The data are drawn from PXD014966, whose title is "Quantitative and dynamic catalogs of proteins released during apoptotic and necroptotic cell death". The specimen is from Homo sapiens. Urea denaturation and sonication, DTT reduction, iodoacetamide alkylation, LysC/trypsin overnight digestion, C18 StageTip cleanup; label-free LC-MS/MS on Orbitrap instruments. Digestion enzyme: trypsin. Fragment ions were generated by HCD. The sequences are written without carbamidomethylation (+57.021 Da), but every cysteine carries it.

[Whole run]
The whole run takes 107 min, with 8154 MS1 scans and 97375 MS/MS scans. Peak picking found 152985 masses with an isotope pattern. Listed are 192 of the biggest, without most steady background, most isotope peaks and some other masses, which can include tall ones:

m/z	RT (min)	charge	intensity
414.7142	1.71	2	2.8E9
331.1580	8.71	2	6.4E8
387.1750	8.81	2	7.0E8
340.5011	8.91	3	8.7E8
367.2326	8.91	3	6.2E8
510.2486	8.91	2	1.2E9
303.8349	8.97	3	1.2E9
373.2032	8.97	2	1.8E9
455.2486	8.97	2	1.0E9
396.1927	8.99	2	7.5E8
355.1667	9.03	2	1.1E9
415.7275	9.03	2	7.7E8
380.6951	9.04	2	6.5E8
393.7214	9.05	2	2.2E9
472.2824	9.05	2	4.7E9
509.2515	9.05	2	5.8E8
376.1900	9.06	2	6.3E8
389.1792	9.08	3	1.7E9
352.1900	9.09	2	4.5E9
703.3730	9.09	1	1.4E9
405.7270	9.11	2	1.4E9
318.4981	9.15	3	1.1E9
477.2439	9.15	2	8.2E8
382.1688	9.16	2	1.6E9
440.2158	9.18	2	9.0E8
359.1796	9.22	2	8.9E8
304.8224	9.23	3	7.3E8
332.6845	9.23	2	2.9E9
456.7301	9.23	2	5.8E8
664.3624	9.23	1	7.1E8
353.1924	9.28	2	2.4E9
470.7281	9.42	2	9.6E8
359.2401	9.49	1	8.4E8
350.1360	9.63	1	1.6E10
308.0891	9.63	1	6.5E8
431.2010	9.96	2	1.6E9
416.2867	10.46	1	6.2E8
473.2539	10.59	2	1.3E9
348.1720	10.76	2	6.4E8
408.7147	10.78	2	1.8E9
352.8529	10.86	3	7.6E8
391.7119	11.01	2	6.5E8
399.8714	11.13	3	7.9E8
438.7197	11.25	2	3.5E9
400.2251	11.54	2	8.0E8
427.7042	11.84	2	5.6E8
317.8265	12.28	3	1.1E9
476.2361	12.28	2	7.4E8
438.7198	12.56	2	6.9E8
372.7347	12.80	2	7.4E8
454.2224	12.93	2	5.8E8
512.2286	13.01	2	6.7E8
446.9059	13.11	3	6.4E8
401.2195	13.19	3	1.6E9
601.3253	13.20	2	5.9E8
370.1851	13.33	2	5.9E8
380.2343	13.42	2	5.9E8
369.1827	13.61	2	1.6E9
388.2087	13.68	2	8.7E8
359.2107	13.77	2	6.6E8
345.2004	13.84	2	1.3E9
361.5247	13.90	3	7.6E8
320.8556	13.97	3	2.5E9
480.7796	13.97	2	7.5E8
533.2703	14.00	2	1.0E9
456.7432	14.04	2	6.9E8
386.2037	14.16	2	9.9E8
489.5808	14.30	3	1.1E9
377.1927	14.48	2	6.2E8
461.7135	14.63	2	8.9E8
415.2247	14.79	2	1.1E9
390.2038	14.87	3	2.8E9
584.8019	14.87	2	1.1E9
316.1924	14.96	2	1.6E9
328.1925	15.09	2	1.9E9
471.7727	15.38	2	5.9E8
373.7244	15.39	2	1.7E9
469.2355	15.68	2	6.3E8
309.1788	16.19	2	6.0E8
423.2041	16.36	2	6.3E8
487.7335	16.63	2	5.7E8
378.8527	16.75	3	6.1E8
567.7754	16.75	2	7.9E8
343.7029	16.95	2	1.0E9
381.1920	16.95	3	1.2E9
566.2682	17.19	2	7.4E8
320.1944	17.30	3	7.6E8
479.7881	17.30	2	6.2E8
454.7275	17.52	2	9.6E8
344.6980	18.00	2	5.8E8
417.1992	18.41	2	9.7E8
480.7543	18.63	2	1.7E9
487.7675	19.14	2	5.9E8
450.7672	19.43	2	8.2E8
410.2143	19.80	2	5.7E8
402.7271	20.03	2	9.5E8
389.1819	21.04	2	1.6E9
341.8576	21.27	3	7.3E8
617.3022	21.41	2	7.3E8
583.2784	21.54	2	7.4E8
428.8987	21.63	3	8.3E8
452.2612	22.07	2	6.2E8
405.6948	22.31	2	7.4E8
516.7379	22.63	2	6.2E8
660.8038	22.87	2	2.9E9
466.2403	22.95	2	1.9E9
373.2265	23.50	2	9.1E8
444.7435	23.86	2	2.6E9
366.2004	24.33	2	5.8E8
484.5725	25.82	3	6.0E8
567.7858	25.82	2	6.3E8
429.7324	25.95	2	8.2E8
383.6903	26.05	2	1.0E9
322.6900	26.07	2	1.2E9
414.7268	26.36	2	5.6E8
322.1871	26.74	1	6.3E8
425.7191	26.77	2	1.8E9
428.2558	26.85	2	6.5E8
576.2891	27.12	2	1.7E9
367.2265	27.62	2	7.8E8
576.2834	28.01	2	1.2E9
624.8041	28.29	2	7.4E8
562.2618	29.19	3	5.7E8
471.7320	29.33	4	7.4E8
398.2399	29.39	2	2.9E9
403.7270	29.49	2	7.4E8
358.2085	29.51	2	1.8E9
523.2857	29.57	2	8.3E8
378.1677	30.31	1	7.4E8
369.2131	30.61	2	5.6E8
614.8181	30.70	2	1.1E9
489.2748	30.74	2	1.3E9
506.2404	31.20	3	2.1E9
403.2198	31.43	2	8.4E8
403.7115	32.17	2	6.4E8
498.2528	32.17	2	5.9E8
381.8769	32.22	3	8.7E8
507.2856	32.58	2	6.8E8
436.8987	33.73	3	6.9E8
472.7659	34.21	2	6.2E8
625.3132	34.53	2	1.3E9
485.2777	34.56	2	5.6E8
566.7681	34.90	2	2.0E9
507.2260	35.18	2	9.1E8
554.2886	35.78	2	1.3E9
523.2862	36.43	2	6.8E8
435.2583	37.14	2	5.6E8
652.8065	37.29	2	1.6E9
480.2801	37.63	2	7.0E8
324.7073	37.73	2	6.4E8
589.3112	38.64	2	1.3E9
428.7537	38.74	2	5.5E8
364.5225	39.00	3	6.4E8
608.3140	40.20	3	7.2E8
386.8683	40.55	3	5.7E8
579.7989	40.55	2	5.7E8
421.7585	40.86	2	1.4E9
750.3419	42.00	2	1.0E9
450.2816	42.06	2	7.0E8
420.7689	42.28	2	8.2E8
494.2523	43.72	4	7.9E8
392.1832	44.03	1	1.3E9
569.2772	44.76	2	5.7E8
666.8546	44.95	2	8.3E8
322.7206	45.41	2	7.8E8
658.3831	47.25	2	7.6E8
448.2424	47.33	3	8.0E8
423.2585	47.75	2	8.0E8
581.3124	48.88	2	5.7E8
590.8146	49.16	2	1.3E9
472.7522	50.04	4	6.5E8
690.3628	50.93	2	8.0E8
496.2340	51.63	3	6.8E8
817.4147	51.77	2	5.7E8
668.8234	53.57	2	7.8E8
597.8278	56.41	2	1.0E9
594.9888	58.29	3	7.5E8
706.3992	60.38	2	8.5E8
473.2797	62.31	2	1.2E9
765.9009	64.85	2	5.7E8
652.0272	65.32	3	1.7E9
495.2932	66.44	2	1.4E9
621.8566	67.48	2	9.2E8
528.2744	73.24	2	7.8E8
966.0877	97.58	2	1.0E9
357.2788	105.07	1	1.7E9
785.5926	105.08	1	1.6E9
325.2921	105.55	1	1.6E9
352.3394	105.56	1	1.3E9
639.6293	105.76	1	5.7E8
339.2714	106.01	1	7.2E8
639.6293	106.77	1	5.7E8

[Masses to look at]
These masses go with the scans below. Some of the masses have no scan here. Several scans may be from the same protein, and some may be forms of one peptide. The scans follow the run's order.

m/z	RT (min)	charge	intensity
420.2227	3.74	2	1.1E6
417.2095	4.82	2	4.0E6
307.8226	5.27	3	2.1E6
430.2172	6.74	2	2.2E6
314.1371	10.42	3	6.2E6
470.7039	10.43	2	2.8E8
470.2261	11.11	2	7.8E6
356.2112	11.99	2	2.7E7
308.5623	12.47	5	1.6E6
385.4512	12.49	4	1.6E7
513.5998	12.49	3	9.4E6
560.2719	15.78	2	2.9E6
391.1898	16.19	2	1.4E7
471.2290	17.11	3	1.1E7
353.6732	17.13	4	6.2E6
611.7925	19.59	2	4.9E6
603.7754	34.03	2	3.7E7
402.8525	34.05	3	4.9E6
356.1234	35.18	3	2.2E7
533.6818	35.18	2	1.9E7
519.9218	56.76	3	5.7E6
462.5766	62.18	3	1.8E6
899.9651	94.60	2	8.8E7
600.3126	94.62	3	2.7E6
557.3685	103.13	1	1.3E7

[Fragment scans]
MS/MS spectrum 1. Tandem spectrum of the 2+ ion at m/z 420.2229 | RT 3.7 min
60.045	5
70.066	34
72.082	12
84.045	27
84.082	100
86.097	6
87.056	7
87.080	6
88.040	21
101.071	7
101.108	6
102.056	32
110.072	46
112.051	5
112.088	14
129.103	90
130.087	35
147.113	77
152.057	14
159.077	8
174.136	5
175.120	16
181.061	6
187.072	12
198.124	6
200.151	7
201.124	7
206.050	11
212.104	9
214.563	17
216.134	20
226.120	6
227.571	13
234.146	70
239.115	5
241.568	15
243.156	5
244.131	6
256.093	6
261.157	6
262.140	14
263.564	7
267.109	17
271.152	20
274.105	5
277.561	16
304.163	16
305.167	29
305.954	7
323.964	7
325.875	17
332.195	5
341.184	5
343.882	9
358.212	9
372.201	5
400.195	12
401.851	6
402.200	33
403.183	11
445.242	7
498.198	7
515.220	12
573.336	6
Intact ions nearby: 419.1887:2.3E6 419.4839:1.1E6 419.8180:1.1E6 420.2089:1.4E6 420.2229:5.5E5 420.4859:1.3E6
Peaks accounted for:
147.113 y1
332.195 y3
573.336 y5
267.109 b2
129.103 y1-H2O
130.087 y1-NH3
239.115 a2
84.045 immonium E-H2O
84.082 immonium K-NH3
86.097 immonium L/I
101.071 immonium Q
101.108 immonium K
102.056 immonium E
110.072 immonium H
Best match: HELQGQK (0.75)

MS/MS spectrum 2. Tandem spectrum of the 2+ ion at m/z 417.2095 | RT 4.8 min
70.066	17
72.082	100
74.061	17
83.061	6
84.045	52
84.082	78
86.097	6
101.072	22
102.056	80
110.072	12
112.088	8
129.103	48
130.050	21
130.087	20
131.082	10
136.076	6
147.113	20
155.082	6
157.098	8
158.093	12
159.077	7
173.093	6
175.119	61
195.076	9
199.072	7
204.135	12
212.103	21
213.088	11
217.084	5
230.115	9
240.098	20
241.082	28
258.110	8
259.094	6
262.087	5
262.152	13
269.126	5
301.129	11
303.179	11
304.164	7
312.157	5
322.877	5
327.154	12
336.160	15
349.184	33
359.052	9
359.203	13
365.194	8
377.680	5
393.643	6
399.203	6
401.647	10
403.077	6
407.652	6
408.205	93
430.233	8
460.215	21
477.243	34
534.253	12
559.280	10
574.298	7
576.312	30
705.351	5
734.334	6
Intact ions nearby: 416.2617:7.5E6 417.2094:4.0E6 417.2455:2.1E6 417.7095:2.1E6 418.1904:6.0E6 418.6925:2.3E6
Peaks accounted for:
175.119 y1
262.152 y2
349.184 y3
477.243 y4
576.312 y5
705.351 y6
258.110 b2
158.093 y1-NH3
460.215 y4-NH3
559.280 y5-NH3
240.098 b2-H2O
241.082 b2-NH3
101.072 a1
230.115 a2
408.205 precursor-H2O++
72.082 immonium V
84.045 immonium E-H2O
102.056 immonium E
112.088 immonium R-NH3
Best match: QEVQSSR (0.99)

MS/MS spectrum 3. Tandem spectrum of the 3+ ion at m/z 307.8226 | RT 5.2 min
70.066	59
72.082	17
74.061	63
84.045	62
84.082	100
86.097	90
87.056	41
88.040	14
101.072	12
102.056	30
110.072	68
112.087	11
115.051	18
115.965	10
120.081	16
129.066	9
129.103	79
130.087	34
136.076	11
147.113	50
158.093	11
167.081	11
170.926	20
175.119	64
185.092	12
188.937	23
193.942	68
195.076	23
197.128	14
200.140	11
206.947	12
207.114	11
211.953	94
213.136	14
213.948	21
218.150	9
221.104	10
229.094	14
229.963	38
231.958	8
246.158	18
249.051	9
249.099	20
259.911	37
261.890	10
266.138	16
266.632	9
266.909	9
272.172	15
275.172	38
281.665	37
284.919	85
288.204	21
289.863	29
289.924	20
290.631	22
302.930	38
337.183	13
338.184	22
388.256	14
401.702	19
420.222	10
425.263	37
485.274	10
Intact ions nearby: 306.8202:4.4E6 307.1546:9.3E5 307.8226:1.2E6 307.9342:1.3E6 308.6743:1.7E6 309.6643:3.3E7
Peaks accounted for:
175.119 y1
288.204 y2
425.263 y3
213.136 y3++
281.665 y4++
158.093 y1-NH3
337.183 y5-H2O++
401.702 y6-H2O++
74.061 a1
84.045 immonium E-H2O
86.097 immonium L/I
102.056 immonium E
110.072 immonium H
112.087 immonium R-NH3
Best match: TEEHHLR (0.60)

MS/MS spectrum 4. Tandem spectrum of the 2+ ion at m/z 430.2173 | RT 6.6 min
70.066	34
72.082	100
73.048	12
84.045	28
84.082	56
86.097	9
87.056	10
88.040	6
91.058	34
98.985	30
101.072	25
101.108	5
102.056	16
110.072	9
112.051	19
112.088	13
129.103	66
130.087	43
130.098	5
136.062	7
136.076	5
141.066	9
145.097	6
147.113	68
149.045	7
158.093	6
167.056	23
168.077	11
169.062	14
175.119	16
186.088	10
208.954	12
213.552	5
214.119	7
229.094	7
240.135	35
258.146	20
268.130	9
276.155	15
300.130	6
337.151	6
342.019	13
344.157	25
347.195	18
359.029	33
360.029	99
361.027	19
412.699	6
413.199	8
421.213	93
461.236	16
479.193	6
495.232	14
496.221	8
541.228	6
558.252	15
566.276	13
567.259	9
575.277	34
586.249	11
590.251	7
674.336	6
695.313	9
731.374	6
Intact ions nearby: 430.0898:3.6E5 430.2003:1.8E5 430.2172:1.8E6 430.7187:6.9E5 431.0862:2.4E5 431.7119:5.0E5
Peaks accounted for:
147.113 y1
276.155 y2
347.195 y3
461.236 y4
575.277 y5
731.374 y7
186.088 b2
129.103 y1-H2O
130.087 y1-NH3
258.146 y2-H2O
558.252 y5-NH3
168.077 b2-H2O
169.062 b2-NH3
268.130 b3-NH3
495.232 b5-H2O
496.221 b5-NH3
566.276 b6-H2O
567.259 b6-NH3
695.313 b7-H2O
101.072 a1
158.093 a2
421.213 precursor-H2O++
214.119 int(VN)
229.094 int(NN)
300.130 int(NNA)
72.082 immonium V
84.045 immonium E-H2O
84.082 immonium K-NH3
87.056 immonium N
101.108 immonium K
102.056 immonium E
Best match: QGVNNAEK (0.99)

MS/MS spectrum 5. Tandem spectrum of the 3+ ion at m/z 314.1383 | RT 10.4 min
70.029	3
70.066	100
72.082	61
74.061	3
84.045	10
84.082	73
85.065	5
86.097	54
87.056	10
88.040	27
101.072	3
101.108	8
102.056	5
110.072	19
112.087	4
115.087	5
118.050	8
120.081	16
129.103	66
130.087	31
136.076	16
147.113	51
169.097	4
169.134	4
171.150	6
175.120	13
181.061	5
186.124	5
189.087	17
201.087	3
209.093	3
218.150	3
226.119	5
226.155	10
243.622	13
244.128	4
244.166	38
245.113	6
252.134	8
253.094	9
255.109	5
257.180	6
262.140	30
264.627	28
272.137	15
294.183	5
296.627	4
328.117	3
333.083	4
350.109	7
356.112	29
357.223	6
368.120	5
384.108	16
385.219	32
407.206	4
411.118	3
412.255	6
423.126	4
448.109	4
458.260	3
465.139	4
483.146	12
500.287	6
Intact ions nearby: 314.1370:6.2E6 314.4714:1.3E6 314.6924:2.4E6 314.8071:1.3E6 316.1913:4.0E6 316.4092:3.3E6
Peaks accounted for:
147.113 y1
74.061 y1++
262.140 y2
458.260 y4
368.120 b3
483.146 b4
129.103 y1-H2O
130.087 y1-NH3
244.128 y2-H2O
245.113 y2-NH3
350.109 b3-H2O
465.139 b4-H2O
88.040 a1
70.066 immonium P
72.082 immonium V
84.082 immonium K-NH3
101.108 immonium K
110.072 immonium H
Best match: DDHDPVDK (0.95)

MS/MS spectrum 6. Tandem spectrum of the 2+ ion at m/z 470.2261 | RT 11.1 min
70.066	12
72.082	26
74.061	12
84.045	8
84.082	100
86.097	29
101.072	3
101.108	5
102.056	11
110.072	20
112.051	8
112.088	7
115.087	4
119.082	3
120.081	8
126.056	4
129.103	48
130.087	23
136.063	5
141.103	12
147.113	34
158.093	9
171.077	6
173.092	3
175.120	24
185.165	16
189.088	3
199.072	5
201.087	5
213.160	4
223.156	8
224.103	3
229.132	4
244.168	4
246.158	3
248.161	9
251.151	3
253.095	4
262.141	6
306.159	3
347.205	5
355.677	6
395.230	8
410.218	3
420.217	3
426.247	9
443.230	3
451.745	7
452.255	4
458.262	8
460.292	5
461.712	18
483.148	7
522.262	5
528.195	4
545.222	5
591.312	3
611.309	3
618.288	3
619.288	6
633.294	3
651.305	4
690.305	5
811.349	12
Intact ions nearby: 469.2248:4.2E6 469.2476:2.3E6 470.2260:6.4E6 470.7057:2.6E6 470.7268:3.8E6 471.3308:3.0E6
Peaks accounted for:
147.113 y1
248.161 y2
395.230 y3
811.349 y7
545.222 b5
129.103 y1-H2O
130.087 y1-NH3
528.195 b5-NH3
101.108 a1
461.712 precursor-NH3++
74.061 immonium T
84.045 immonium E-H2O
84.082 immonium K-NH3
102.056 immonium E
120.081 immonium F
Best match: KGDEDFTK (0.99)

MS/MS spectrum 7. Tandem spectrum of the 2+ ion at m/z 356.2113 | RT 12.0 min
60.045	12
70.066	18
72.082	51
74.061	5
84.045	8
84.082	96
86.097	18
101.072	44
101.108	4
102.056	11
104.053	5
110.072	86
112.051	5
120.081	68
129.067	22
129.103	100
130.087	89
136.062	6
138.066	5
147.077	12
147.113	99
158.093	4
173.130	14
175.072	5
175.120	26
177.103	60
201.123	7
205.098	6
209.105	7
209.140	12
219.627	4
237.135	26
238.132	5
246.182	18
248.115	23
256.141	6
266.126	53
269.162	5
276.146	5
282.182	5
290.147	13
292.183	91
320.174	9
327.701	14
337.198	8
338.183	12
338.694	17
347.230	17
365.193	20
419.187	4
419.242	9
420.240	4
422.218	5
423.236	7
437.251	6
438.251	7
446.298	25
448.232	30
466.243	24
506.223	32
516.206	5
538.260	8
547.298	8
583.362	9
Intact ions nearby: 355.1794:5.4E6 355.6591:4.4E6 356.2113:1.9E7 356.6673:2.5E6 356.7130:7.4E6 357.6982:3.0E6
Peaks accounted for:
147.113 y1
246.182 y2
347.230 y3
446.298 y4
583.362 y5
292.183 y5++
327.701 y6++
129.067 b2
266.126 b3
365.193 b4
466.243 b5
129.103 y1-H2O
130.087 y1-NH3
248.115 b3-H2O
448.232 b5-H2O
547.298 b6-H2O
101.072 a2
238.132 a3
337.198 a4
173.130 int(VT-CO)
201.123 int(VT)
209.105 int(AH)
209.140 int(HV-CO)
237.135 int(HV)
320.174 int(HVT-H2O)
338.183 int(HVT)
437.251 int(HVTV)
72.082 immonium V
74.061 immonium T
84.082 immonium K-NH3
101.108 immonium K
110.072 immonium H
Best match: GAHVTVK (0.99)

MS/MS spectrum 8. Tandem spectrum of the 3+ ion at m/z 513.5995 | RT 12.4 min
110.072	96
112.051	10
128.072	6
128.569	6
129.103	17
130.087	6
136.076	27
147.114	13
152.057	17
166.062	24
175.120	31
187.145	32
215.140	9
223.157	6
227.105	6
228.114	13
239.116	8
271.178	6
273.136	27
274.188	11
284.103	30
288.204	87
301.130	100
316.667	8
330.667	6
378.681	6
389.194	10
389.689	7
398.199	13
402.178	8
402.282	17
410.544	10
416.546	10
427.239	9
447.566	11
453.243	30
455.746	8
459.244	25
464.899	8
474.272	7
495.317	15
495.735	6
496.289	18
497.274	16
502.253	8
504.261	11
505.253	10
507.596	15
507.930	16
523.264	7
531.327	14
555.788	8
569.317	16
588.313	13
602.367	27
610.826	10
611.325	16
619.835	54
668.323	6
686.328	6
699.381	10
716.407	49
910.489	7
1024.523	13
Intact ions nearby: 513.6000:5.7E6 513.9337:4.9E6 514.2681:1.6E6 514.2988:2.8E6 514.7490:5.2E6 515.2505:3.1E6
Peaks accounted for:
147.114 y1
402.282 y3
531.327 y4
602.367 y5
716.407 y6
427.239 y7++
910.489 y8
455.746 y8++
1024.523 y9
569.317 y10++
619.835 y11++
459.244 y12+++
301.130 b2
402.178 b3
686.328 b6
129.103 y1-H2O
130.087 y1-NH3
699.381 y6-NH3
504.261 y9-NH3++
610.826 y11-H2O++
611.325 y11-NH3++
668.323 b6-H2O
495.735 b9-H2O++
273.136 a2
507.596 precursor-H2O+++
507.930 precursor-NH3+++
187.145 int(TI-CO)
215.140 int(TI)
239.116 int(HT)
110.072 immonium H
136.076 immonium Y
Best match: YHTINGHNAEVRK (0.99)

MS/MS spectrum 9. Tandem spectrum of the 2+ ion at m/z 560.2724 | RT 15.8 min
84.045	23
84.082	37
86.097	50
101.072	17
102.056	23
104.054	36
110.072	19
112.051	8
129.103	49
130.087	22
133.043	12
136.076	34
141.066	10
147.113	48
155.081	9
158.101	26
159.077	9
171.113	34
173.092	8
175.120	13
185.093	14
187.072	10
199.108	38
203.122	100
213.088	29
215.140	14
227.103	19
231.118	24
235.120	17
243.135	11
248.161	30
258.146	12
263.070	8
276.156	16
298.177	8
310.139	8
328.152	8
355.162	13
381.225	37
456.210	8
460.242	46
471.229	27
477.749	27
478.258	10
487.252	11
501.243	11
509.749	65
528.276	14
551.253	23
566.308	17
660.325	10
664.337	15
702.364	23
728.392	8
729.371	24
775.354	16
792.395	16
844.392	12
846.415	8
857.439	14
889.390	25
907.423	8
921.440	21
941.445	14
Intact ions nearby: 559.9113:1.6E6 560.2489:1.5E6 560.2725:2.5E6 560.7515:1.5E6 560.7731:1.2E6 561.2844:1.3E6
Peaks accounted for:
147.113 y1
276.156 y2
551.253 y4
664.337 y5
792.395 y6
921.440 y7
509.749 y8++
199.108 b2
328.152 b3
456.210 b4
844.392 b7
129.103 y1-H2O
130.087 y1-NH3
258.146 y2-H2O
487.252 y4-CH4SO
728.392 y6-CH4SO
857.439 y7-CH4SO
477.749 y8-CH4SO++
310.139 b3-H2O
171.113 a2
528.276 precursor-CH4SO++
355.162 int(PEQ)
84.045 immonium E-H2O
84.082 immonium K-NH3
86.097 immonium L/I
101.072 immonium Q
102.056 immonium E
104.054 immonium M
Best match: TPEQIM(+15.99)QEK (0.99)
Another precursor seems to contribute: MVNDAEPDTK/2 at m/z 560.25, with b2 231.118, y2 248.161, y4 460.242, y6 660.325, y7 775.354, y8 889.390

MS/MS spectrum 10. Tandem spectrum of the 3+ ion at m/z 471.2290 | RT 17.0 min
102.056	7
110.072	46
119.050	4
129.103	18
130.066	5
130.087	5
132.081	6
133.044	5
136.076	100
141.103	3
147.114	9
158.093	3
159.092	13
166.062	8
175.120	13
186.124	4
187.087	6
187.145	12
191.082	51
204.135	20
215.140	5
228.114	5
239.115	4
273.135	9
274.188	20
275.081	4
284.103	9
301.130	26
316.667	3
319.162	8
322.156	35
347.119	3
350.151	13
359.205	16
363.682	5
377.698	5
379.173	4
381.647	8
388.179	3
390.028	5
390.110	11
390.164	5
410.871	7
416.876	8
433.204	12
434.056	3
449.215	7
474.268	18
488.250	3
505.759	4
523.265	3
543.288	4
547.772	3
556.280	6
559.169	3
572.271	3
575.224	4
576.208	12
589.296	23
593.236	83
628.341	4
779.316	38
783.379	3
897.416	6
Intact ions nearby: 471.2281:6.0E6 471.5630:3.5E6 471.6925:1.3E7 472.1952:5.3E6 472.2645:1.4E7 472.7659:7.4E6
Compared with scan 8, this peptide measures about 127.11 Da lighter. Shared peaks include that scan's b2. Moved by the same mass, divided by the ion's charge: scan 8's y6 to 589.296 (y5 here), y7++ to 363.682 (y6++ here), y8 to 783.379 (y7 here), y9 to 897.416 (y8 here), y10++ to 505.759 (y9++ here).
Peaks accounted for:
175.120 y1
274.188 y2
474.268 y4
589.296 y5
363.682 y6++
783.379 y7
897.416 y8
449.215 y8++
505.759 y9++
556.280 y10++
416.876 y11+++
301.130 b2
158.093 y1-NH3
572.271 y5-NH3
547.772 y10-NH3++
273.135 a2
102.056 immonium E
110.072 immonium H
136.076 immonium Y
Best match: YHTINGHN(+0.98)AEVR (0.99)

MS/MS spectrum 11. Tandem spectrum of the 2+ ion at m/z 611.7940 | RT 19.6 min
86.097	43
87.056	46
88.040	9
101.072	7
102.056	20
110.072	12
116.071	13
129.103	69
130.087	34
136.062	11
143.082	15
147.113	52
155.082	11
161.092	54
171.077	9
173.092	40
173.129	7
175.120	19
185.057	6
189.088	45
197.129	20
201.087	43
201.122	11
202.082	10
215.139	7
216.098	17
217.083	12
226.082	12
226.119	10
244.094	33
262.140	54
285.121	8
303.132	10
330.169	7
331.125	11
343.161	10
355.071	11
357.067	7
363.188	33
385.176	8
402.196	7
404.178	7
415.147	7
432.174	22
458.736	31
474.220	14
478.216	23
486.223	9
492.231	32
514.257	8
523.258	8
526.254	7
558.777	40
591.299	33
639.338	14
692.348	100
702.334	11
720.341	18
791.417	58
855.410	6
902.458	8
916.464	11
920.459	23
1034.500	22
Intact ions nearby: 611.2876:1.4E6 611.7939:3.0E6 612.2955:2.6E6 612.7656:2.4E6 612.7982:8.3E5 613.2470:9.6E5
Peaks accounted for:
147.113 y1
262.140 y2
363.188 y3
492.231 y4
591.299 y5
692.348 y6
791.417 y7
920.459 y8
1034.500 y9
189.088 b2
303.132 b3
432.174 b4
129.103 y1-H2O
130.087 y1-NH3
474.220 y4-H2O
902.458 y8-H2O
171.077 b2-H2O
285.121 b3-H2O
415.147 b4-NH3
161.092 a2
404.178 a4
202.082 int(SN)
216.098 int(NE-CO)
217.083 int(TD)
226.082 int(NE-H2O)
244.094 int(NE)
330.169 int(EVT)
331.125 int(SNE)
343.161 int(NEV)
87.056 immonium N
88.040 immonium D
102.056 immonium E
Best match: TSNEVTVETDK (0.99)

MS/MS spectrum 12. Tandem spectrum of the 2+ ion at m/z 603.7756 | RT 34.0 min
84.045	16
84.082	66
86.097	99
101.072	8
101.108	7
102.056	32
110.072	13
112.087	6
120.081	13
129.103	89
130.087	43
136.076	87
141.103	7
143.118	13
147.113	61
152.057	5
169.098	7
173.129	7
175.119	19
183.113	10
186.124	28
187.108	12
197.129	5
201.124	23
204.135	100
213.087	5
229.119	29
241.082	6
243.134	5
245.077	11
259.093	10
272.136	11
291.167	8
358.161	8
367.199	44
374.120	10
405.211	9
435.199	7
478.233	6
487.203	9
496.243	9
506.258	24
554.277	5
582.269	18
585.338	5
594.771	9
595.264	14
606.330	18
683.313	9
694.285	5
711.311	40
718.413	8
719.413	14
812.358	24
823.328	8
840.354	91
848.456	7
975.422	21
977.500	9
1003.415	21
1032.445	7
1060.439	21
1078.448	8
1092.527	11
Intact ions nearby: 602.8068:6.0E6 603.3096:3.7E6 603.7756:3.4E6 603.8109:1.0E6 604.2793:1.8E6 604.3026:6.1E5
Peaks accounted for:
147.113 y1
204.135 y2
367.199 y3
496.243 y4
272.136 b2
435.199 b3
582.269 b4
711.311 b5
840.354 b6
1003.415 b7
1060.439 b8
129.103 y1-H2O
130.087 y1-NH3
186.124 y2-H2O
187.108 y2-NH3
478.233 y4-H2O
694.285 b5-NH3
823.328 b6-NH3
554.277 a4
683.313 a5
812.358 a6
975.422 a7
1032.445 a8
594.771 precursor-H2O++
595.264 precursor-NH3++
241.082 int(EE-H2O)
259.093 int(EE)
84.045 immonium E-H2O
84.082 immonium K-NH3
101.108 immonium K
102.056 immonium E
112.087 immonium R-NH3
120.081 immonium F
136.076 immonium Y
Best match: RDYFEEYGK (0.99)

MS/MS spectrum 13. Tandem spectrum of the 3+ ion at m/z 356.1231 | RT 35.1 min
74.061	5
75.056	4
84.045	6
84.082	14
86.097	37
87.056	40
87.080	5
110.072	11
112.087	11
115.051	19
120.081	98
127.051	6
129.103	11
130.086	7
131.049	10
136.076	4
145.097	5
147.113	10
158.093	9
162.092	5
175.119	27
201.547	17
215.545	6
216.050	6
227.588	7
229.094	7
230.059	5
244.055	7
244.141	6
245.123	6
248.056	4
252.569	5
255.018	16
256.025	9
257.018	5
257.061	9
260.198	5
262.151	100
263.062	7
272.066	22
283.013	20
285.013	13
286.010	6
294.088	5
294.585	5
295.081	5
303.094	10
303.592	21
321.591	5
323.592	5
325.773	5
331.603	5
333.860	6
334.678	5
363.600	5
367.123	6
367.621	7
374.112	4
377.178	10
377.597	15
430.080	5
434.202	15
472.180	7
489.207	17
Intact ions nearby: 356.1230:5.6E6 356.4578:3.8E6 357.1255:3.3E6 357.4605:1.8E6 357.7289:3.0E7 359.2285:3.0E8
Peaks accounted for:
175.119 y1
262.151 y2
215.545 y3++
244.055 y4++
115.051 b2
229.094 b3
158.093 y1-NH3
244.141 y2-H2O
245.123 y2-NH3
87.056 a2
112.087 immonium R-NH3
120.081 immonium F
Best match: GGNFGFGDSR plus an iron(III) ion in place of three protons (+52.911 Da), site not determined (0.90)

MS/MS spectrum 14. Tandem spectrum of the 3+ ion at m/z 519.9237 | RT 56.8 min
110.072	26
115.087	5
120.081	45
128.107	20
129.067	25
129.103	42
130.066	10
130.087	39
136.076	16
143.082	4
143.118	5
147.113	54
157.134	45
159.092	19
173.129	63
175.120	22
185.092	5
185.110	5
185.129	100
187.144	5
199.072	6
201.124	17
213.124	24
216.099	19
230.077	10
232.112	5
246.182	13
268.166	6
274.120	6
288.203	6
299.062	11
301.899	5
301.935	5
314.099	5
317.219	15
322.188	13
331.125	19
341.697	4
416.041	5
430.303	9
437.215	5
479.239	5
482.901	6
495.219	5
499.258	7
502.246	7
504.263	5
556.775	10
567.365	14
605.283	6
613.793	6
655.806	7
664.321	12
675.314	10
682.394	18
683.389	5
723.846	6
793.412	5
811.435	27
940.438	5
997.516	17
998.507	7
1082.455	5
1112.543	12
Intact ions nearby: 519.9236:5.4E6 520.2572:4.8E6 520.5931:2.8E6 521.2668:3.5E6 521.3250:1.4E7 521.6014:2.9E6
Peaks accounted for:
147.113 y1
246.182 y2
317.219 y3
430.303 y4
567.365 y5
682.394 y6
341.697 y6++
811.435 y7
997.516 y8
499.258 y8++
1112.543 y9
556.775 y9++
613.793 y10++
664.321 y11++
129.103 y1-H2O
130.087 y1-NH3
605.283 y10-NH3++
655.806 y11-NH3++
322.188 int(HLA)
331.125 int(TND)
437.215 int(DHLA)
495.219 int(EDHL)
110.072 immonium H
159.092 immonium W
Best match: NLTNDWEDHLAVK with an M+3 precursor (0.75) or N(+0.98)LTNDWEDHLAVK with an M+2 precursor (0.15)
Deamidation and a 13C precursor both add about 1 Da.

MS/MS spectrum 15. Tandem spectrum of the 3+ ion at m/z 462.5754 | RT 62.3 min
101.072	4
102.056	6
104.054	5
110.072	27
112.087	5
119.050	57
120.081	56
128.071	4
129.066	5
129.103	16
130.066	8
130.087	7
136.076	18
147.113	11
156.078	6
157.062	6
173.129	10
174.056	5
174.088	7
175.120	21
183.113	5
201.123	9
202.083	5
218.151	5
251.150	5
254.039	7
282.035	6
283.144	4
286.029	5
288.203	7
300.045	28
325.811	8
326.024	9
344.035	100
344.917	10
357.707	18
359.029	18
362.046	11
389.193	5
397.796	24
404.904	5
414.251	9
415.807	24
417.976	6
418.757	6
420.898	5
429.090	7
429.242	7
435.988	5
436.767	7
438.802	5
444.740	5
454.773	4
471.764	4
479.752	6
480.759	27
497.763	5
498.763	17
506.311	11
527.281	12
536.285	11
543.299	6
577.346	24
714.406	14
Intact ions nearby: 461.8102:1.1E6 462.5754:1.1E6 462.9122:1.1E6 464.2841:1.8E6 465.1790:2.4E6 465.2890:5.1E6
Peaks accounted for:
175.120 y1
288.203 y2
506.311 y4
577.346 y5
714.406 y6
357.707 y6++
414.251 y7++
471.764 y8++
536.285 y9++
202.083 b2
527.281 y9-H2O++
174.088 a2
102.056 immonium E
110.072 immonium H
112.087 immonium R-NH3
120.081 immonium F
Best match: NSIEDIHAFAIR (0.99)

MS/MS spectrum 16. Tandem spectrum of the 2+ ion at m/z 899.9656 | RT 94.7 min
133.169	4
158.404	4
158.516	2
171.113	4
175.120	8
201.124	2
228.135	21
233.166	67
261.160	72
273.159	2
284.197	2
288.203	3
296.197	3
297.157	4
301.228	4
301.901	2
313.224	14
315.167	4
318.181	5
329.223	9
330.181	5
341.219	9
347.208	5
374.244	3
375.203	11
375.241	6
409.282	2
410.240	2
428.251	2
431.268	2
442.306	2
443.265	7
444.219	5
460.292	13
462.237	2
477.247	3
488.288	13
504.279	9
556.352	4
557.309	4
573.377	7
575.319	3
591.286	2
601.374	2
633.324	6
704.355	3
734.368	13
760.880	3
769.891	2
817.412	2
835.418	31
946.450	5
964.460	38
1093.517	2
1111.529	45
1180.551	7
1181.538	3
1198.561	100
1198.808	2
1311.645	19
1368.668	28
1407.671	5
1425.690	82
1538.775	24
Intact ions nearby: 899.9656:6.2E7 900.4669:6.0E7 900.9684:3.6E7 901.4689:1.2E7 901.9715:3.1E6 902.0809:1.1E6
Peaks accounted for:
175.120 y1
288.203 y2
504.279 y4
633.324 y5
734.368 y6
835.418 y7
964.460 y8
1111.529 y9
1198.561 y10
1311.645 y11
1368.668 y12
1425.690 y13
1538.775 y14
769.891 y14++
261.160 b2
374.244 b3
431.268 b4
488.288 b5
601.374 b6
817.412 y7-H2O
946.450 y8-H2O
1093.517 y9-H2O
1180.551 y10-H2O
1181.538 y10-NH3
1407.671 y13-H2O
760.880 y14-H2O++
233.166 a2
460.292 a5
573.377 a6
171.113 int(IG)
201.124 int(LS)
228.135 int(IGG)
315.167 int(GGLS)
318.181 int(FIG)
341.219 int(IGGL)
375.203 int(FIGG)
Best match: LFIGGLSFETTEESLR (0.99)

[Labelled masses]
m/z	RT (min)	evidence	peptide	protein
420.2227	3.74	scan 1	HELQGQK (uncertain)	FAM114A2, if the peptide is right
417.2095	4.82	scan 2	QEVQSSR	HNRNPA2B1
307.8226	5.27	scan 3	TEEHHLR (uncertain)	HNRNPA2B1 (or a close relative), if the peptide is right
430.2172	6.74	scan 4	QGVNNAEK	GLS
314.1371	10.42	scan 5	DDHDPVDK	HNRNPA2B1
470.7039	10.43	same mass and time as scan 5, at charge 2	DDHDPVDK	HNRNPA2B1
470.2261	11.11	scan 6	KGDEDFTK	FAM114A2
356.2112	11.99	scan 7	GAHVTVK	HNRNPA2B1
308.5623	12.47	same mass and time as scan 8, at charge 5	YHTINGHNAEVRK	HNRNPA2B1
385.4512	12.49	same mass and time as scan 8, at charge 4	YHTINGHNAEVRK	HNRNPA2B1
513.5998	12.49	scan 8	YHTINGHNAEVRK	HNRNPA2B1
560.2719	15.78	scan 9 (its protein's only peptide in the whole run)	TPEQIM(+15.99)QEK	CENPH (rests on one peptide)
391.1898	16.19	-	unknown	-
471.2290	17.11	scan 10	YHTINGHN(+0.98)AEVR	HNRNPA2B1
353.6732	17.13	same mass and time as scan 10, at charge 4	YHTINGHN(+0.98)AEVR	HNRNPA2B1
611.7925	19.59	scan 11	TSNEVTVETDK	FAM114A2
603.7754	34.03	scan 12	RDYFEEYGK	HNRNPA2B1
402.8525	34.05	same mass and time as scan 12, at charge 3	RDYFEEYGK	HNRNPA2B1
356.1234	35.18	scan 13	GGNFGFGDSR with an iron(III) ion in place of three protons (+52.911 Da) (unlocalised)	HNRNPA2B1
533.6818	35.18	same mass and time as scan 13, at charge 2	GGNFGFGDSR plus an iron(III) ion in place of three protons (+52.911 Da), site not determined	HNRNPA2B1
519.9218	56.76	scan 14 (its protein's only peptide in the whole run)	NLTNDWEDHLAVK with an M+3 precursor (uncertain)	HSP90AA2P (rests on one peptide)
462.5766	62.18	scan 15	NSIEDIHAFAIR	FAM114A2
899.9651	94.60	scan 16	LFIGGLSFETTEESLR	HNRNPA2B1
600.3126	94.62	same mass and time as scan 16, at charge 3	LFIGGLSFETTEESLR	HNRNPA2B1
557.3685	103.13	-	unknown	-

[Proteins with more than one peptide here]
- Scans 2, 5, 7, 8, 10, 12, 13 and 16: 8 peptides of Heterogeneous nuclear ribonucleoproteins A2/B1 (HNRNPA2B1, P22626). These scans cover residues 23-38, 106-112, 129-137, 161-168, 174-186, 194-200 and 204-213 of its 353 residues. Scan 3 may belong here too.
- Scans 6, 11 and 15: 3 peptides of Protein FAM114A2 (FAM114A2, Q9NRY5). These scans cover residues 223-233, 304-311 and 369-380 of its 505 residues. Scan 1 may belong here too.